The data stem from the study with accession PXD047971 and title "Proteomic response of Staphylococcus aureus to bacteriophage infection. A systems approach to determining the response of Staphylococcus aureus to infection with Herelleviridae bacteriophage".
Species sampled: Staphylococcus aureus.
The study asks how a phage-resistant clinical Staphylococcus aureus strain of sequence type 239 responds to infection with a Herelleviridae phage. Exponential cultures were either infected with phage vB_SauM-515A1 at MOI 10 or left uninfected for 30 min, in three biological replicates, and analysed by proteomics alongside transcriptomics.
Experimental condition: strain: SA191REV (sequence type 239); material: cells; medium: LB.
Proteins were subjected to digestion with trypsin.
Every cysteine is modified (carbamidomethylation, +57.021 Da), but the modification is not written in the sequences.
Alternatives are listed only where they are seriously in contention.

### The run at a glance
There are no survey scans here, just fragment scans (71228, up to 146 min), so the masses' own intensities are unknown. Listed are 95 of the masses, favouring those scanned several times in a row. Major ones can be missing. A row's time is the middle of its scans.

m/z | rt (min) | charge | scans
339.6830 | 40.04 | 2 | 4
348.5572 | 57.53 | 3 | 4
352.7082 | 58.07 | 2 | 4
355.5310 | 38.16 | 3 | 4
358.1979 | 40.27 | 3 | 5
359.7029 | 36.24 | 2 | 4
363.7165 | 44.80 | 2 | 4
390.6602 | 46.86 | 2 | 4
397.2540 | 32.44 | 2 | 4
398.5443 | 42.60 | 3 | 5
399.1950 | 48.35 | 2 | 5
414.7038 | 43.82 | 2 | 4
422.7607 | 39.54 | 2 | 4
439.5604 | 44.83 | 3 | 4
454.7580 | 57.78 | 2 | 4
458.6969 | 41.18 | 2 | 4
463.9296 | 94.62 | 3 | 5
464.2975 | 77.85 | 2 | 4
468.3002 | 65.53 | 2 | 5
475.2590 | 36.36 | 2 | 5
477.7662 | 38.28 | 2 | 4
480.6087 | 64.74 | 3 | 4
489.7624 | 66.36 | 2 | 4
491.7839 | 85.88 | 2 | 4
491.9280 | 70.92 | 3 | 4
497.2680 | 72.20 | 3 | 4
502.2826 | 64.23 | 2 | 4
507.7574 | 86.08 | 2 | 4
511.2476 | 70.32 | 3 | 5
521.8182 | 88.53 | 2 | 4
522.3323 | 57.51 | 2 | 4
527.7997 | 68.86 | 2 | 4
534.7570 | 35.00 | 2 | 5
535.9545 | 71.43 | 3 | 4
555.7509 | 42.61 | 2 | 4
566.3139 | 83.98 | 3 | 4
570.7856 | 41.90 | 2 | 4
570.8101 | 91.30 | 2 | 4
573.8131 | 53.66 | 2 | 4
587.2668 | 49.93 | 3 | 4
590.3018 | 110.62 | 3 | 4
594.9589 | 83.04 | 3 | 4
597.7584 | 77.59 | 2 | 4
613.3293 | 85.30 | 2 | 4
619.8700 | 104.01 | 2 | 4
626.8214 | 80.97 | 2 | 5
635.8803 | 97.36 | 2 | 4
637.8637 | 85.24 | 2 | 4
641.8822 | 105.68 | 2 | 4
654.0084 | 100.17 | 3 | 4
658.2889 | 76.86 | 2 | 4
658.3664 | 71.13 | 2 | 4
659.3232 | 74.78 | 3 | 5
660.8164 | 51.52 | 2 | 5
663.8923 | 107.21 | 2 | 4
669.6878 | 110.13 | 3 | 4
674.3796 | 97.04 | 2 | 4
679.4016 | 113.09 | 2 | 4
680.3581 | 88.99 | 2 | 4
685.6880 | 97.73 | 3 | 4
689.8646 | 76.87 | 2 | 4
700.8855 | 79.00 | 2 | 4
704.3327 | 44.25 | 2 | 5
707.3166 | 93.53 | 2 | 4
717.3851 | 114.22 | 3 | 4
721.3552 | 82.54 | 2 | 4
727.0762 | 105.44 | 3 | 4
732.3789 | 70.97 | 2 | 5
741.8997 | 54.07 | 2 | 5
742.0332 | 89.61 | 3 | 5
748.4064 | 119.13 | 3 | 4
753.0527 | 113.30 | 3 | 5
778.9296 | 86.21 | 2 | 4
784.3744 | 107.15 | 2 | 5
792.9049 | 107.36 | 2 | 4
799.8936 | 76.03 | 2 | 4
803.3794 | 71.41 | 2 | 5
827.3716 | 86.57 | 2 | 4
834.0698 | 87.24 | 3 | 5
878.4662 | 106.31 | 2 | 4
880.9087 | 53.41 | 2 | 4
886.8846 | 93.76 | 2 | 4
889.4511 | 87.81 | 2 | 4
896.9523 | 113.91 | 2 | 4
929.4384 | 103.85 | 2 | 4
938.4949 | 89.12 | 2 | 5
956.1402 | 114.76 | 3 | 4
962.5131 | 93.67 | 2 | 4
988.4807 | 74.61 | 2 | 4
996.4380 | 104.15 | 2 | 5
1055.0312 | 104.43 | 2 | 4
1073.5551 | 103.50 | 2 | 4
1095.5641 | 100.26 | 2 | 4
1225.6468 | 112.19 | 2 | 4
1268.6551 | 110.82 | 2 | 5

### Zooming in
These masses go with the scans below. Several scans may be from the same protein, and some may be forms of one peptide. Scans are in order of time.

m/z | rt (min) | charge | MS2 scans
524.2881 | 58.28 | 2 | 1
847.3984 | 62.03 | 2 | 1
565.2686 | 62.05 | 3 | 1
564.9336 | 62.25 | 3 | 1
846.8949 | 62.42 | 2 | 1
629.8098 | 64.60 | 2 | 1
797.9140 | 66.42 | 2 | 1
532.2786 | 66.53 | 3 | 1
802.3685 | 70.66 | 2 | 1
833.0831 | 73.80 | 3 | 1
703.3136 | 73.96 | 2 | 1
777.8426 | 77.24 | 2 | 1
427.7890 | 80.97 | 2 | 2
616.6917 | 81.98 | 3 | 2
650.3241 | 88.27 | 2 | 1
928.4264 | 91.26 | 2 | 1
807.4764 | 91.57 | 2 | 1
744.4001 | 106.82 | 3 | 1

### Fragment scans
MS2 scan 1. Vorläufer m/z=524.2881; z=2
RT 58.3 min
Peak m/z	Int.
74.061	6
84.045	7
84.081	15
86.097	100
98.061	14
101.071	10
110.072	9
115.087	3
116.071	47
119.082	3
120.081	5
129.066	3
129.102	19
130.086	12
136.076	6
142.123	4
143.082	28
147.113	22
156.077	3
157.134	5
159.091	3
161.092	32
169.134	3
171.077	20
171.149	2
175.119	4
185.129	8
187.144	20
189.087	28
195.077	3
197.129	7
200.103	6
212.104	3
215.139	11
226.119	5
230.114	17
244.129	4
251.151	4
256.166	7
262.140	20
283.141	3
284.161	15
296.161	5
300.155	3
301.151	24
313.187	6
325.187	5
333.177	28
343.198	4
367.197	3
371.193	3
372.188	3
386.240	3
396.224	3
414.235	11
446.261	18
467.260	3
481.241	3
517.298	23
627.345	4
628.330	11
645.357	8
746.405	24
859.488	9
Top hit: STLTQALADK
Est. probability: 99%
Assignments: immonium T (74.061); immonium Q-NH3 (84.045); immonium K-NH3 (84.081); immonium L/I (86.097); immonium Q (101.071); y1-H2O (129.102); y1-NH3 (130.086); y1 (147.113); internal AL-CO (157.134); a2 (161.092); b2-H2O (171.077); internal AL (185.129); internal TL-CO (187.144); b2 (189.087); internal TL-H2O (197.129); internal QA (200.103); internal TQ-H2O (212.104); internal TL (215.139); internal TQ (230.114); y2-H2O (244.129); internal ALA (256.166); y2 (262.140); internal TQA-H2O (283.141); b3-H2O (284.161); internal LAD (300.155); internal TQA (301.151); internal QAL (313.187); internal LTQ-H2O (325.187); y3 (333.177); internal LTQ (343.198); internal ALAD (371.193); internal LTQA (414.235); y4 (446.261); y5 (517.298); y6-H2O (627.345); y6-NH3 (628.330); y6 (645.357); y7 (746.405); y8 (859.488)

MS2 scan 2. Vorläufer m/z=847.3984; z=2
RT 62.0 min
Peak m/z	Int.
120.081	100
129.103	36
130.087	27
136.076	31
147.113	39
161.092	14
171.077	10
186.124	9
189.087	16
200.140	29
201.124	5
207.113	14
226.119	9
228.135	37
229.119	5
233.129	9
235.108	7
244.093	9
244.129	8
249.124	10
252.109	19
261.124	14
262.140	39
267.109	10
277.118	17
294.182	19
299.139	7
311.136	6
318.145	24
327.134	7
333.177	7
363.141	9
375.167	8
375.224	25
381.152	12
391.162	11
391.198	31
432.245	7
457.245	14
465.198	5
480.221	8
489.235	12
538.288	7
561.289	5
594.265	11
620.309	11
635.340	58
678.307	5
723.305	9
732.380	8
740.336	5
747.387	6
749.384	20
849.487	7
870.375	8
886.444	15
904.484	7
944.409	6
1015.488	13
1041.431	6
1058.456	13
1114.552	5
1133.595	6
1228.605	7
Top hit: TSFENVEHNPYLDK as its M+1 isotope
Est. probability: 99%
Assignments: immonium F (120.081); y1-H2O (129.103); y1-NH3 (130.087); immonium Y (136.076); y1 (147.113); a2 (161.092); b2-H2O (171.077); b2 (189.087); internal VE-CO (201.124); internal SF-CO (207.113); internal VE (229.119); internal PY-CO (233.129); internal SF (235.108); internal EN (244.093); y2-H2O (244.129); internal FE-CO (249.124); internal HN (252.109); internal PY (261.124); y2 (262.140); internal EH (267.109); internal FE (277.118); b3-H2O (318.145); internal EHN-H2O (363.141); internal NPY (375.167); y3 (375.224); internal EHN (381.152); internal FEN (391.162); b4 (465.198); internal NVEH (480.221); internal PYLD (489.235); y4 (538.288); y5 (635.340); b6 (678.307); y6 (749.384); y7 (886.444); b8 (944.409); y8 (1015.488); b9-NH3 (1041.431); b9 (1058.456); y9 (1114.552); y10 (1228.605)

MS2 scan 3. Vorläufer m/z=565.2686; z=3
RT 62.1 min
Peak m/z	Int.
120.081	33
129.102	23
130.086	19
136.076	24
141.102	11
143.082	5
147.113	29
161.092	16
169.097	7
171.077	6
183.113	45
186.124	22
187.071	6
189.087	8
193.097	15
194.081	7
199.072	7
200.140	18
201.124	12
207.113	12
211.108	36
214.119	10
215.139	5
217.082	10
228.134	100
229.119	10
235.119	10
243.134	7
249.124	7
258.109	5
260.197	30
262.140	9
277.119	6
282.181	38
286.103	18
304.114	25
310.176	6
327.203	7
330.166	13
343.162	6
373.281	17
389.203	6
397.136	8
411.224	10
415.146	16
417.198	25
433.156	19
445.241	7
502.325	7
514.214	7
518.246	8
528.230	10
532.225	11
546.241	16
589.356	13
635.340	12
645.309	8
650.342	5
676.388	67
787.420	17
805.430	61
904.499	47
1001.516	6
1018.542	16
Top hit: TSFENVEHNPYLDK as its M+1 isotope
Est. probability: 70%
Assignments: immonium F (120.081); y1-H2O (129.102); y1-NH3 (130.086); immonium Y (136.076); y1 (147.113); a2 (161.092); b2-H2O (171.077); b2 (189.087); y2 (262.140); y5 (635.340)

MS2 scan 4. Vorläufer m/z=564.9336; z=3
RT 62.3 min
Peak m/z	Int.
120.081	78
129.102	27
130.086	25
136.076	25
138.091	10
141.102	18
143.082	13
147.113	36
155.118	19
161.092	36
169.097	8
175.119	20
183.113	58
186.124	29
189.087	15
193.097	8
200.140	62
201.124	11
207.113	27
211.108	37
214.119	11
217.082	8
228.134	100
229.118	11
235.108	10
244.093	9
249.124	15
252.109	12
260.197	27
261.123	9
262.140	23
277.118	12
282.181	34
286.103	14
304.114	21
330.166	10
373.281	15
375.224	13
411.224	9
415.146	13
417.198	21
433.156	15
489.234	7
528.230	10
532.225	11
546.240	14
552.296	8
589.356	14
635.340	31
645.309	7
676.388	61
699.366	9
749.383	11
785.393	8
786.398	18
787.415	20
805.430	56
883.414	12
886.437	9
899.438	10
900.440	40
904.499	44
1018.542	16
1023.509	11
Top hit: TSFENVEHNPYLDK
Est. probability: 99%
Assignments: immonium F (120.081); y1-H2O (129.102); y1-NH3 (130.086); immonium Y (136.076); y1 (147.113); a2 (161.092); b2 (189.087); y2 (262.140); y3 (375.224); internal PYLD (489.234); y5 (635.340); y6 (749.383); y7 (886.437)

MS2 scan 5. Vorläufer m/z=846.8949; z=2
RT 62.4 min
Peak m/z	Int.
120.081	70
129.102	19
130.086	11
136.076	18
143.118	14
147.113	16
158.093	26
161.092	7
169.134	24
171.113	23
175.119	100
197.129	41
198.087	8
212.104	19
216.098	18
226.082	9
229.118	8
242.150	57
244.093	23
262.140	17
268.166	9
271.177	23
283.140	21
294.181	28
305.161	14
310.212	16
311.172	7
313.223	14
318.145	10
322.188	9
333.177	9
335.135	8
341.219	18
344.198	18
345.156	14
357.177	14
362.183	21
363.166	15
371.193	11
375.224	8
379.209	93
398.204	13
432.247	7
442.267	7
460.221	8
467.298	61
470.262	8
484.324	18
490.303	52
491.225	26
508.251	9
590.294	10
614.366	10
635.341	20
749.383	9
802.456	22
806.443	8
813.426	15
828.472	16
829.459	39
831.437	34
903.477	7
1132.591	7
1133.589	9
Same neutral mass as scan 4, at another charge and at about the same time. The peaks in common include scan 4's y1, y2, y3, y5 and y6.
Top hit: TSFENVEHNPYLDK
Est. probability: 90%
Assignments: immonium F (120.081); y1-H2O (129.102); y1-NH3 (130.086); immonium Y (136.076); y1 (147.113); a2 (161.092); y2 (262.140); b3-H2O (318.145); y3 (375.224); y8++ (508.251); y5 (635.341); y6 (749.383)

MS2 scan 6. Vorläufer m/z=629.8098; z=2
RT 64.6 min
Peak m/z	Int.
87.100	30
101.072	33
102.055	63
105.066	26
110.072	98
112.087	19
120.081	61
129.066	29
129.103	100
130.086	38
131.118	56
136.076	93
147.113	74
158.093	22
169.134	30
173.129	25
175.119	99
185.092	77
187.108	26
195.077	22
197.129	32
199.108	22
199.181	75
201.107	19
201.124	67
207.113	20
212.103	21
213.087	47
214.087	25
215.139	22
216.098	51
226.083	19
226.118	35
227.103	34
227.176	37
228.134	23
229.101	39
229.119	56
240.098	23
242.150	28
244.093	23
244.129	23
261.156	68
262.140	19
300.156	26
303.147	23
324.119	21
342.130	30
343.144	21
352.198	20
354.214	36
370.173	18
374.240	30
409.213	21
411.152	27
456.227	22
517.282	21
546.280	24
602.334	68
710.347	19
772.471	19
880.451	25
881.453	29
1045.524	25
Top hit: DPESLNPMINK as its M+1 isotope
Est. probability: 99%
Assignments: immonium E (102.055); y1-H2O (129.103); y1-NH3 (130.086); y1 (147.113); a2 (185.092); b2-H2O (195.077); b2 (213.087); y2-NH3 (244.129); y2 (261.156); b3-H2O (324.119); b3 (342.130); internal NPM (343.144); y3 (374.240); b4-H2O (411.152); internal LNPM (456.227); y5 (602.334)

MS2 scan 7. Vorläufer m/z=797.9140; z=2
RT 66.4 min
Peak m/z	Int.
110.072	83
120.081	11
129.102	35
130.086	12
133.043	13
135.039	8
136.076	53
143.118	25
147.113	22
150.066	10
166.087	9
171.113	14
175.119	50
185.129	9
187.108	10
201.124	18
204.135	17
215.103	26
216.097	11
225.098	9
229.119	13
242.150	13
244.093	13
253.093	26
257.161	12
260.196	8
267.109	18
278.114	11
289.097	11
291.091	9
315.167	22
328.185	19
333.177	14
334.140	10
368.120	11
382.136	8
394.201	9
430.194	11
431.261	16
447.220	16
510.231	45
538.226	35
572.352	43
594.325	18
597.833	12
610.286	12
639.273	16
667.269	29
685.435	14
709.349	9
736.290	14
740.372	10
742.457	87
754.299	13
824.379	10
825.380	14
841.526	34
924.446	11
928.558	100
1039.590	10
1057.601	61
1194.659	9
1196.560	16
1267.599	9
Top hit: GLDDHESVGIGGAIVR
Est. probability: 99%
Assignments: immonium H (110.072); a2 (143.118); b2 (171.113); y1 (175.119); internal AI (185.129); internal SV (187.108); internal LD-CO (201.124); internal DH-CO (225.098); internal LD (229.119); internal GAI (242.150); internal DH (253.093); y2-NH3 (257.161); internal HE (267.109); internal DDH (368.120); internal DHE (382.136); a5 (510.231); b5 (538.226); y6 (572.352); y12++ (597.833); a6 (639.273); b6 (667.269); y7 (685.435); b7-H2O (736.290); y8 (742.457); b7 (754.299); y9 (841.526); y10 (928.558); y11-H2O (1039.590); y11 (1057.601); y12 (1194.659)

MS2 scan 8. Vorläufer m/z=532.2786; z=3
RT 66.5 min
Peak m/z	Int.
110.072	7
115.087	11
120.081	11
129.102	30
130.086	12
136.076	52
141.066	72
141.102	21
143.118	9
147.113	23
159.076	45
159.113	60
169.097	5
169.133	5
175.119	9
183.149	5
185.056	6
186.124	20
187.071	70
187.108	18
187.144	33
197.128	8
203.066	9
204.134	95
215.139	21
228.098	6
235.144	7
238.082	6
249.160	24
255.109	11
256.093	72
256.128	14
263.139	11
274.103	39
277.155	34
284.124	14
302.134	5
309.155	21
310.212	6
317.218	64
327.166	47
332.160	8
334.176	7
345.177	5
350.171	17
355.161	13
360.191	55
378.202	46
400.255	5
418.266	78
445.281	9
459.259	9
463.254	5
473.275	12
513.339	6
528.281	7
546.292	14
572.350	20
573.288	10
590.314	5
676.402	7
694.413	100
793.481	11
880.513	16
Top hit: GLDDHESVGIGGAIVR
Est. probability: 60%
Alternatives: TGIGRNSISDYLNGK (confidence 10%)
Assignments (top candidate): immonium H (110.072); a2 (143.118); y1 (175.119); y6 (572.350)

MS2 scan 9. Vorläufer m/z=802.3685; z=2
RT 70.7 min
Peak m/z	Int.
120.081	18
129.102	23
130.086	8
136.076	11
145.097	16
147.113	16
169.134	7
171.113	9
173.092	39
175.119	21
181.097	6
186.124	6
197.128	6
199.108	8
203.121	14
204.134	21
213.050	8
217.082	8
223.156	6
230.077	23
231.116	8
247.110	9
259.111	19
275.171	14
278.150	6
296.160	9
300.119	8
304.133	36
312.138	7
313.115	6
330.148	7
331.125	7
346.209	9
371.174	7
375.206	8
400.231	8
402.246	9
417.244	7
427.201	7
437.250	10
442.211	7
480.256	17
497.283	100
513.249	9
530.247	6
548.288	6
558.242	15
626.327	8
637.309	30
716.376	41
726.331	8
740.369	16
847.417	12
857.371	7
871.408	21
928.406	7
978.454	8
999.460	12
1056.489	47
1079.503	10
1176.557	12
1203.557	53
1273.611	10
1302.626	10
Top hit: NDTPPTMMPAMAAAGK
Est. probability: 99%
Assignments: y1-H2O (129.102); y1-NH3 (130.086); y1 (147.113); y2-H2O (186.124); y2 (204.134); b2-NH3 (213.050); b2 (230.077); y3 (275.171); internal TPP-H2O (278.150); internal TPP (296.160); internal PTM-H2O (312.138); b3-H2O (313.115); internal PTM (330.148); b3 (331.125); y4 (346.209); internal PAMA (371.174); y5 (417.244); internal PPTM (427.201); internal PAMAA (442.211); internal PAMAAA (513.249); y6 (548.288); internal PPTMM (558.242); y13++ (637.309); y8 (716.376); y9 (847.417); y10 (978.454); y11 (1079.503); y12 (1176.557); y13 (1273.611)

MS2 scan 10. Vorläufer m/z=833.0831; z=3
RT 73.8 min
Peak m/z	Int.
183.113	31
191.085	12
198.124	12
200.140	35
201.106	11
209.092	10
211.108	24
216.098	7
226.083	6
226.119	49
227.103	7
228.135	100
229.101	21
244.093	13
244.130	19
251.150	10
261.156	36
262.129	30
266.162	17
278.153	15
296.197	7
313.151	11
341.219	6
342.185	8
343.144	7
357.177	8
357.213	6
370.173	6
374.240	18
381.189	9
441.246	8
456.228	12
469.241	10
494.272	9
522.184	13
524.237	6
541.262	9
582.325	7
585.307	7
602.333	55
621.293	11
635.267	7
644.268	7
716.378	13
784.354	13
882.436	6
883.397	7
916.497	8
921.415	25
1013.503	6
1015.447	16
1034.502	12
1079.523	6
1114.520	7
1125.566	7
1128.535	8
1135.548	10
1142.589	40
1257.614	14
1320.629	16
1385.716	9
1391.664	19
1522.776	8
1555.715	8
Top hit: ININEYDIHKDPESLNPMINK
Est. probability: 99%
Assignments: a2 (200.140); internal PM-CO (201.106); internal PE-H2O (209.092); b2-NH3 (211.108); internal NE-CO (216.098); internal NE-H2O (226.083); internal PE (227.103); b2 (228.135); internal PM (229.101); internal NE (244.093); y2-NH3 (244.130); internal IH (251.150); y2 (261.156); internal HK (266.162); b3 (341.219); internal PMI (342.185); internal NPM (343.144); internal INE (357.177); y3-NH3 (357.213); y3 (374.240); internal HKD (381.189); internal LNPM (456.228); internal DIHK (494.272); internal NEYD (522.184); internal PESLN (541.262); y5-NH3 (585.307); y5 (602.333); y6 (716.378); b15-H2O++ (882.436); y8 (916.497); y10-NH3 (1125.566); y10 (1142.589); y11 (1257.614); y12 (1385.716); y13 (1522.776)

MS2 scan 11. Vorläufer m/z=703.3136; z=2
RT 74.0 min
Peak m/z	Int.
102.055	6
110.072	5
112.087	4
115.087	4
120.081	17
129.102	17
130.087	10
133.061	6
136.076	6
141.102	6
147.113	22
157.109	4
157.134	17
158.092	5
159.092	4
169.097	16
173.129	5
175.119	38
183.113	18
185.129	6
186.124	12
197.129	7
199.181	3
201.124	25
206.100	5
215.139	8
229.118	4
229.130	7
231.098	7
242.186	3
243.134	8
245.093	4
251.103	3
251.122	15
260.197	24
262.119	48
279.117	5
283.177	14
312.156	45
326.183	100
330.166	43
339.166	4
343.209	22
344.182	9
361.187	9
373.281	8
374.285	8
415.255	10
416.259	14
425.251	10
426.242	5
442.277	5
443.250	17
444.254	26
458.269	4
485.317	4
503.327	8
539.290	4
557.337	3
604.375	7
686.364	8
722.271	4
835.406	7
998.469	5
Top hit: MFEYGGGFVQDR
Est. probability: 90%
Assignments: immonium E (102.055); immonium R-NH3 (112.087); immonium F (120.081); immonium Y (136.076); y1-H2O (157.109); y1-NH3 (158.092); y1 (175.119); a2 (251.122); b2 (279.117); y6++ (361.187); y8 (835.406); y9 (998.469)

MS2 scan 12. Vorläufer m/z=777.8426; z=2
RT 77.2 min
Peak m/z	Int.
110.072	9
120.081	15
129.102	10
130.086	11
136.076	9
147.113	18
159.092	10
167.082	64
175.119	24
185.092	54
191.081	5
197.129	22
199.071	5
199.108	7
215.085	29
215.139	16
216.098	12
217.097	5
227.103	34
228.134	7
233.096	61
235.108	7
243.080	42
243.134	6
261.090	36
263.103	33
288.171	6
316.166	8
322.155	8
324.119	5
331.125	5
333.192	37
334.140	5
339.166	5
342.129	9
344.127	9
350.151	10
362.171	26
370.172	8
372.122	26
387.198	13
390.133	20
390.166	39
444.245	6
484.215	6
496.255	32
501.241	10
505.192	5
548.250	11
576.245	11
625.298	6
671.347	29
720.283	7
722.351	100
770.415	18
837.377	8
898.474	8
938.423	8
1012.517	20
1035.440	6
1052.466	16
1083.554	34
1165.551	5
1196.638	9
Top hit: EMEINTDPEYWK
Est. probability: 99%
Assignments: y1-H2O (129.102); y1-NH3 (130.086); immonium Y (136.076); y1 (147.113); immonium W (159.092); internal PE-CO (199.108); internal EI-CO (215.139); internal NT (216.098); internal PE (227.103); internal IN (228.134); a2 (233.096); b2-H2O (243.080); internal EI (243.134); b2 (261.090); y2-NH3 (316.166); internal YW-CO (322.155); internal DPE-H2O (324.119); internal NTD (331.125); y2 (333.192); internal DPE (342.129); internal YW (350.151); b3-H2O (372.122); b3 (390.133); internal PEY (390.166); y3 (496.255); internal DPEY (505.192); internal PEYW (576.245); y4 (625.298); y5 (722.351); y6 (837.377); y7 (938.423); y8-NH3 (1035.440); y8 (1052.466); y9 (1165.551)

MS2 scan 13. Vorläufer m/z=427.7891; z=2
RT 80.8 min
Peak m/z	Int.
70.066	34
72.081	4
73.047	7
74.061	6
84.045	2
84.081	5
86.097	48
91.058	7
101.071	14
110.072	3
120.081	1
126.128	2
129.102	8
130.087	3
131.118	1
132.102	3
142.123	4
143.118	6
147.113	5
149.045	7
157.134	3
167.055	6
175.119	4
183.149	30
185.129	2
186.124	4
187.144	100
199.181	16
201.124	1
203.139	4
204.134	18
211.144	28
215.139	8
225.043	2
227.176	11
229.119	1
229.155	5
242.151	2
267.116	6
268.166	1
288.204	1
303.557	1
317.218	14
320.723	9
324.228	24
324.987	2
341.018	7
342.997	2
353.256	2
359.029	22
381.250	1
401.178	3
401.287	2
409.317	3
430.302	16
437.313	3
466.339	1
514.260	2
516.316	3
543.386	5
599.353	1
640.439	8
Top hit: TLPILLGK
Est. probability: 99%
Assignments: immonium P (70.066); a1 (74.061); immonium K-NH3 (84.081); immonium L/I (86.097); y1-H2O (129.102); y1-NH3 (130.087); y1 (147.113); internal LP-CO (183.149); y2-H2O (186.124); a2 (187.144); internal IL-CO (199.181); y2 (204.134); internal LP (211.144); b2 (215.139); internal IL (227.176); y3 (317.218); y6++ (320.723); internal LPI (324.228); y4 (430.302); internal LPIL (437.313); y5 (543.386); y6 (640.439)

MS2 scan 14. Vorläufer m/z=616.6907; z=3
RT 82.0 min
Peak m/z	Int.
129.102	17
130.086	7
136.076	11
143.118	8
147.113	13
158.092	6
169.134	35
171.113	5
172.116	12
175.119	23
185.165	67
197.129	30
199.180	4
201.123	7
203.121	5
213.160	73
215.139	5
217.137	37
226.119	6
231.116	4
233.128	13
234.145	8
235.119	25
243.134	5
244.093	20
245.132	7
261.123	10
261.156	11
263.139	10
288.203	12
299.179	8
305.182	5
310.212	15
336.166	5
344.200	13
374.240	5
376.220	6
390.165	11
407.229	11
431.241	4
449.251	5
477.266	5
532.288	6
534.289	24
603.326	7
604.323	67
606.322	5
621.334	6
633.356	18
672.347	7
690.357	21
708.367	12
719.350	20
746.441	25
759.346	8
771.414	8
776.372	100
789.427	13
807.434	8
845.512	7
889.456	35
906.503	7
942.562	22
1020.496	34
Top hit: PHTLTASVVPVLVGTAASK
Est. probability: 99%
Assignments: y1-H2O (129.102); y1-NH3 (130.086); y1 (147.113); y2 (234.145); b2 (235.119); y3 (305.182); internal PVL (310.212); b3 (336.166); y4 (376.220); b4-H2O (431.241); b4 (449.251); y5 (477.266); b5-H2O (532.288); y6 (534.289); b6-H2O (603.326); b6 (621.334); y7 (633.356); b7-H2O (690.357); b7 (708.367); y8 (746.441); b8-H2O (789.427); b8 (807.434); y9 (845.512); b9 (906.503); y10 (942.562)

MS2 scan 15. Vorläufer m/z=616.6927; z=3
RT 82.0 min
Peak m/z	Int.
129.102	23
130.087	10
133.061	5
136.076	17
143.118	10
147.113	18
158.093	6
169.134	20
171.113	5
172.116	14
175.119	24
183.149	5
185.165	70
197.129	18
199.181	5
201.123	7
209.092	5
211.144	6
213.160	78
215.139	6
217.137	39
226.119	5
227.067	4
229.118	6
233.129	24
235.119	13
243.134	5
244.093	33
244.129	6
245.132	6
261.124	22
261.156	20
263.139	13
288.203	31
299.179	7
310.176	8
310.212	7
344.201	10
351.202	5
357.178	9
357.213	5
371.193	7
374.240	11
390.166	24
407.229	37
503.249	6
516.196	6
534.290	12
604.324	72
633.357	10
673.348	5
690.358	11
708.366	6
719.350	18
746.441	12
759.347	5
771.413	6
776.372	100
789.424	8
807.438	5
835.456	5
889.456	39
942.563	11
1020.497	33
The same precursor as scan 14 and at about the same time. Recurring here: that scan's b2, b7, b8, y1, y6, y7, y8 and y10.
Top hit: PHTLTASVVPVLVGTAASK
Est. probability: 90%
Assignments: y1-H2O (129.102); y1-NH3 (130.087); y1 (147.113); b2 (235.119); y6 (534.290); y7 (633.357); b7-H2O (690.358); b7 (708.366); y8 (746.441); b8-H2O (789.424); b8 (807.438); y10 (942.563)

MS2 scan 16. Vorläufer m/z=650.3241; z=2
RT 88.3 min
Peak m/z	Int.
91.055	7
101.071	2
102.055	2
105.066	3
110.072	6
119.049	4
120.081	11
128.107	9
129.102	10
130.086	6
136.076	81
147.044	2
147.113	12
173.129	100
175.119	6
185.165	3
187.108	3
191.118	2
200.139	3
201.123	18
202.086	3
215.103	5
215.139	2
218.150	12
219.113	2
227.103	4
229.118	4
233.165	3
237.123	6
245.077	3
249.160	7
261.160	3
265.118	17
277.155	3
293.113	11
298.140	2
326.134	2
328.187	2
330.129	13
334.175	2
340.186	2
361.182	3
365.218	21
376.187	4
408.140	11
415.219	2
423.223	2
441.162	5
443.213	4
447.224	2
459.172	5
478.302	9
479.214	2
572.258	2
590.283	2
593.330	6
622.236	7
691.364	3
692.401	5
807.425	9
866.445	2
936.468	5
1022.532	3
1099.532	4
Top hit: SIYEDVDIFAK
Est. probability: 99%
Assignments: immonium E (102.055); immonium F (120.081); y1-H2O (129.102); y1-NH3 (130.086); immonium Y (136.076); y1 (147.113); a2 (173.129); internal DV-CO (187.108); internal FA-CO (191.118); y2-H2O (200.139); b2 (201.123); internal DV (215.103); y2 (218.150); internal FA (219.113); internal DI (229.118); internal IF-CO (233.165); internal ED (245.077); internal IY-CO (249.160); internal IF (261.160); internal YE-CO (265.118); internal IY (277.155); internal YE (293.113); internal VDI (328.187); internal DVD (330.129); y3 (365.218); internal DIF (376.187); internal YED (408.140); internal DVDI (443.213); internal DIFA (447.224); internal EDVD (459.172); y4 (478.302); y5 (593.330); y6 (692.401); y7 (807.425); y8 (936.468); y9 (1099.532)

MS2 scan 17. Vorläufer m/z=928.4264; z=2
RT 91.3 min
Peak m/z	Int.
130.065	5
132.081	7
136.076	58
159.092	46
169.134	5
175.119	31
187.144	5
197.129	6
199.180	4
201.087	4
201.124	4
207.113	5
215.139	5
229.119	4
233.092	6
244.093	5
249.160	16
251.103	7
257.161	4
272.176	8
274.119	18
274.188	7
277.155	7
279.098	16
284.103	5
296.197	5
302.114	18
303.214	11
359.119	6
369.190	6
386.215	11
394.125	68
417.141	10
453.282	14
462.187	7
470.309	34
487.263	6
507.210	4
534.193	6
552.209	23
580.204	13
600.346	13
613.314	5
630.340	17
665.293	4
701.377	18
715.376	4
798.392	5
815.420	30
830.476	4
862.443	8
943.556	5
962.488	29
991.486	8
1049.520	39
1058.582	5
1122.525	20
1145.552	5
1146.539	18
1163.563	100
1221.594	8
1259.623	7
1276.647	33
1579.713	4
Top hit: YDDWINSFNACPVVR
Est. probability: 99%
Assignments: immonium Y (136.076); immonium W (159.092); internal PV-CO (169.134); y1 (175.119); internal PV (197.129); a2 (251.103); y2-NH3 (257.161); internal DW-CO (274.119); y2 (274.188); b2 (279.098); internal PVV (296.197); internal DW (302.114); b3 (394.125); internal DDW (417.141); y4-NH3 (453.282); y4 (470.309); a4 (552.209); b4 (580.204); y5-NH3 (613.314); y5 (630.340); y6 (701.377); y7-NH3 (798.392); y7 (815.420); y8 (962.488); y9 (1049.520); y10-H2O (1145.552); y10-NH3 (1146.539); y10 (1163.563); y11-NH3 (1259.623); y11 (1276.647)

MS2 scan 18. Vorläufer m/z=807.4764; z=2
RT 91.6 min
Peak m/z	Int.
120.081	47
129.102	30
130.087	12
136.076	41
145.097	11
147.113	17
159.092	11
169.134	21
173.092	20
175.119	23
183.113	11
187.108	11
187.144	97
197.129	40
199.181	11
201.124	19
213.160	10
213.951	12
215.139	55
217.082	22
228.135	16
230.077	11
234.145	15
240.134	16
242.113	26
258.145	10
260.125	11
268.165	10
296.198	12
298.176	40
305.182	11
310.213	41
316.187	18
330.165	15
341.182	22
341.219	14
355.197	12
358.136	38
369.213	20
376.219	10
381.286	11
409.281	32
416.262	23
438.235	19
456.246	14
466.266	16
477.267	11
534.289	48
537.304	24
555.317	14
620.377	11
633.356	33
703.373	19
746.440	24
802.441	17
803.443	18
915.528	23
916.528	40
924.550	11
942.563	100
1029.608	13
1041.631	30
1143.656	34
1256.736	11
Compared with scan 14, this peptide measures about 234.11 Da lighter. Shared peaks include scan 14's y2, y3, y4, y5, y6, y7, y8 and y10. Moved by the same mass: scan 14's b4 to 215.139 (b2 here).
Top hit: TLTASVVPVLVGTAASK
Est. probability: 99%
Assignments: y1-H2O (129.102); y1-NH3 (130.087); internal TA-CO (145.097); y1 (147.113); internal TA (173.092); internal SV (187.108); a2 (187.144); b2-H2O (197.129); internal VL (213.160); b2 (215.139); y2 (234.145); internal ASV-H2O (240.134); internal TAS-H2O (242.113); internal ASV (258.145); internal TAS (260.125); internal VVP (296.198); b3-H2O (298.176); y3 (305.182); internal PVL (310.213); b3 (316.187); b4-H2O (369.213); y4 (376.219); internal VPVL (409.281); b5-H2O (456.246); y5 (477.267); y6 (534.289); b6-H2O (555.317); y7 (633.356); y8 (746.440); y10-H2O (924.550); y10 (942.563); y11 (1041.631)

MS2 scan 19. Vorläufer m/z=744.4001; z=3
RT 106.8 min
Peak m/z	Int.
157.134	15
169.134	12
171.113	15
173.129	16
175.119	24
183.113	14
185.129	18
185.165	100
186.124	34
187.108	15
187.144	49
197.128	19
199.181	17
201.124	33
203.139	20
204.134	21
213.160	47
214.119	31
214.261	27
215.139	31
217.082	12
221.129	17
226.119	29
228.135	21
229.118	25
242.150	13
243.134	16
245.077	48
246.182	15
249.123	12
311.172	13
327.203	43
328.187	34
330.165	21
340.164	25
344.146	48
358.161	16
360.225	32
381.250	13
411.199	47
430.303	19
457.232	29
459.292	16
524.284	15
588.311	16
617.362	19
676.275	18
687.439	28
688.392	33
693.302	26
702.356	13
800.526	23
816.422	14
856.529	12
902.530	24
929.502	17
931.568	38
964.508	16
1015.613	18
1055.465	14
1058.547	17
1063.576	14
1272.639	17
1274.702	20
Top hit: MNNYGIPQNAIITIAGTVGVGK
Est. probability: 90%
Assignments: y2-H2O (186.124); y2-NH3 (187.108); y2 (204.134); y4 (360.225); y5 (459.292); y7 (617.362); b6-NH3 (676.275); y8 (688.392); b6 (693.302); y10 (902.530); y11 (1015.613)

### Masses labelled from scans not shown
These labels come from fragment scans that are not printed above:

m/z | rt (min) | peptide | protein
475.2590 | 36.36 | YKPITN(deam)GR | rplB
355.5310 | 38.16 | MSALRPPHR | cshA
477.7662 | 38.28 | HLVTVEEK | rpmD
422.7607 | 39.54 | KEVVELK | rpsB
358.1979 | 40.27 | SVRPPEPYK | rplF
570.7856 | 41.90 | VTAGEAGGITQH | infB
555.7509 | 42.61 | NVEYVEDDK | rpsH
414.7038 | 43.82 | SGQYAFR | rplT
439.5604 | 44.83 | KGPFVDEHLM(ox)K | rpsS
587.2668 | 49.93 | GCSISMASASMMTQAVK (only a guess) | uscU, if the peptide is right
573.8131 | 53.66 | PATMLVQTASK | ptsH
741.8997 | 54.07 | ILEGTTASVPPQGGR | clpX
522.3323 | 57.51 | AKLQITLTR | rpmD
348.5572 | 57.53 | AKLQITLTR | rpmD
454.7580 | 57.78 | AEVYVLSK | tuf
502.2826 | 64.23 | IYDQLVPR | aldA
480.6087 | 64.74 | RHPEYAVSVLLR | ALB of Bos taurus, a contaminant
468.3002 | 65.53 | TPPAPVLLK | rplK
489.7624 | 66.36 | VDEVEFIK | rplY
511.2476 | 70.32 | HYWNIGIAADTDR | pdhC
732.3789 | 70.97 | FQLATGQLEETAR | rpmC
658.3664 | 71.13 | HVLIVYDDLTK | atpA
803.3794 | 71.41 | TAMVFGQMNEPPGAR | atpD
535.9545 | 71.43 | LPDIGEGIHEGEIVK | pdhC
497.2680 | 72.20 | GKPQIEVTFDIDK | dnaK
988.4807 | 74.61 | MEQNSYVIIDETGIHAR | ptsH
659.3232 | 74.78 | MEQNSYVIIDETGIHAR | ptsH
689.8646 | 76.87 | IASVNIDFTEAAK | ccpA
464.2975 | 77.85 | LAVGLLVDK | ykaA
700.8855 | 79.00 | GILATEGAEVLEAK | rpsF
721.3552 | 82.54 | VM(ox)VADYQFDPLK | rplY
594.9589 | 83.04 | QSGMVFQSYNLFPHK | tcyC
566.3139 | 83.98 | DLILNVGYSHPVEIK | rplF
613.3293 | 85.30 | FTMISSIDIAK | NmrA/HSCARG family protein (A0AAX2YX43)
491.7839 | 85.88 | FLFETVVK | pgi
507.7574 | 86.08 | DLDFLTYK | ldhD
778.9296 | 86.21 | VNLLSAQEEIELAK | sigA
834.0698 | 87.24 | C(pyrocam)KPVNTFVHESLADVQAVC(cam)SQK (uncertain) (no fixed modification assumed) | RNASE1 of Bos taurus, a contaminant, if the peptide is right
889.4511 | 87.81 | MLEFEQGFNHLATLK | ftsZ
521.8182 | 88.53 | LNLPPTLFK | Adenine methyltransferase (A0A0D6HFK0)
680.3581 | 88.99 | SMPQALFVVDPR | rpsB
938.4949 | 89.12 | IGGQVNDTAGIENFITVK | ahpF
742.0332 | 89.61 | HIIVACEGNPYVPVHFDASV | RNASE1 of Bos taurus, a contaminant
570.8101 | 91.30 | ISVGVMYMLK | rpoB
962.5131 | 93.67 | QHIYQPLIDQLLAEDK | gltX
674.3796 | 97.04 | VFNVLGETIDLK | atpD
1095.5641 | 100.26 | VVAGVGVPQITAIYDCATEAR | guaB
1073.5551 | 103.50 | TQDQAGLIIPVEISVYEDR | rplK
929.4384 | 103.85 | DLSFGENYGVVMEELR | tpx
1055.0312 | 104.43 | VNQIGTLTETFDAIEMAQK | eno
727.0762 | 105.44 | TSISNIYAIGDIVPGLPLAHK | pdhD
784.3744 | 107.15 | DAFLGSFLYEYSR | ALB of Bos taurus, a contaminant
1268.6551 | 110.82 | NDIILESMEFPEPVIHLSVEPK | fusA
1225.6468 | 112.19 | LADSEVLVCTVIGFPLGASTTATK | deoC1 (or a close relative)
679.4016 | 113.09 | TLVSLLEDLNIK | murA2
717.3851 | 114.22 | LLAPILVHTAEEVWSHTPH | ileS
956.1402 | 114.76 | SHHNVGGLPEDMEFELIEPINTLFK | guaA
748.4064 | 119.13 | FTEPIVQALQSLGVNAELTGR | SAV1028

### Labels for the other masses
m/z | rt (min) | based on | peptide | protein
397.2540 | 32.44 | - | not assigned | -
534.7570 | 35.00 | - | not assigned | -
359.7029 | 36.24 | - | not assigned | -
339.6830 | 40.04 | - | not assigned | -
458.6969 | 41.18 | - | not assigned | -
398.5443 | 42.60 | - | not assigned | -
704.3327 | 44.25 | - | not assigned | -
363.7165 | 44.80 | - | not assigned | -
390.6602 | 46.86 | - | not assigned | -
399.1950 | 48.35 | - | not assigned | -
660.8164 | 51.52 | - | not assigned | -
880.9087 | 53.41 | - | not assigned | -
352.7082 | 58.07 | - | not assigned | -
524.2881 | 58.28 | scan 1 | STLTQALADK | dak
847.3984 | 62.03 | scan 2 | TSFENVEHNPYLDK as its M+1 isotope | dak
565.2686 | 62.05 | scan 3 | TSFENVEHNPYLDK as its M+1 isotope (uncertain) | dak, if the peptide is right
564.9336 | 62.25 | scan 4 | TSFENVEHNPYLDK | dak
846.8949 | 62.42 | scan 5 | TSFENVEHNPYLDK | dak
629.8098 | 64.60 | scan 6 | DPESLNPMINK as its M+1 isotope | dak
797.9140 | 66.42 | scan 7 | GLDDHESVGIGGAIVR | menA
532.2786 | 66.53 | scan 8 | GLDDHESVGIGGAIVR (uncertain) | menA, if the peptide is right
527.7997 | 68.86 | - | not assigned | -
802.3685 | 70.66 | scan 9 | NDTPPTMMPAMAAAGK | menA
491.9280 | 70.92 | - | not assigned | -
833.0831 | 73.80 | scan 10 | ININEYDIHKDPESLNPMINK | dak
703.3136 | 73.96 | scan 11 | MFEYGGGFVQDR | dak
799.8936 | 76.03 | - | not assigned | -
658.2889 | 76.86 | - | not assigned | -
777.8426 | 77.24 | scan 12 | EMEINTDPEYWK | dak
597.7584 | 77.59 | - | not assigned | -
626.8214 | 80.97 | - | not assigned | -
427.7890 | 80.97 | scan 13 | TLPILLGK | menA
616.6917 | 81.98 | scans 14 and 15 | PHTLTASVVPVLVGTAASK | menA
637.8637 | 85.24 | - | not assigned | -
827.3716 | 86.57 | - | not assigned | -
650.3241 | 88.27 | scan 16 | SIYEDVDIFAK | dak
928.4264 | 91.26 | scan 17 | YDDWINSFNACPVVR | dak
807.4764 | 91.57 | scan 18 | TLTASVVPVLVGTAASK | menA
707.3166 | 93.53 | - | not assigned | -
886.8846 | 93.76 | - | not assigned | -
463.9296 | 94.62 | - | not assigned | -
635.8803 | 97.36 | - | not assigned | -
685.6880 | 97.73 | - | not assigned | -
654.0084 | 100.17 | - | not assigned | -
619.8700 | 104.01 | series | likely a PEG-type polymer or detergent, in a series 44.026 Da apart in neutral mass | -
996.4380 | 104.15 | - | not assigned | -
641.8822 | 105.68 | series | likely a PEG-type polymer or detergent, in a series 44.026 Da apart in neutral mass | -
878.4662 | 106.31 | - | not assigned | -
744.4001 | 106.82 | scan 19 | MNNYGIPQNAIITIAGTVGVGK | dak
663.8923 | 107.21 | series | likely a PEG-type polymer or detergent, in a series 44.026 Da apart in neutral mass | -
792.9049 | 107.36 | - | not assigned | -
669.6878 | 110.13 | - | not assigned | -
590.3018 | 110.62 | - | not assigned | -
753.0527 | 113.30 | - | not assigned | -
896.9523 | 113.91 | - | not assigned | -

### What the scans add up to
- Scans 1, 2, 4, 5, 6, 10, 11, 12, 16, 17 and 19: 9 peptides of AAA family ATPase (dak, Q0H0H0). These scans cover residues 1-32, 37-50, 77-99, 154-165 and 171-206 of its 220 residues. Scan 3 may belong here too.
- Scans 7, 9, 13, 14, 15 and 18: 5 peptides of 1,4-dihydroxy-2-naphthoate octaprenyltransferase (menA, A0A641AA84). These scans cover residues 20-38, 79-94, 216-223 and 275-290 of its 312 residues. Scan 8 may belong here too.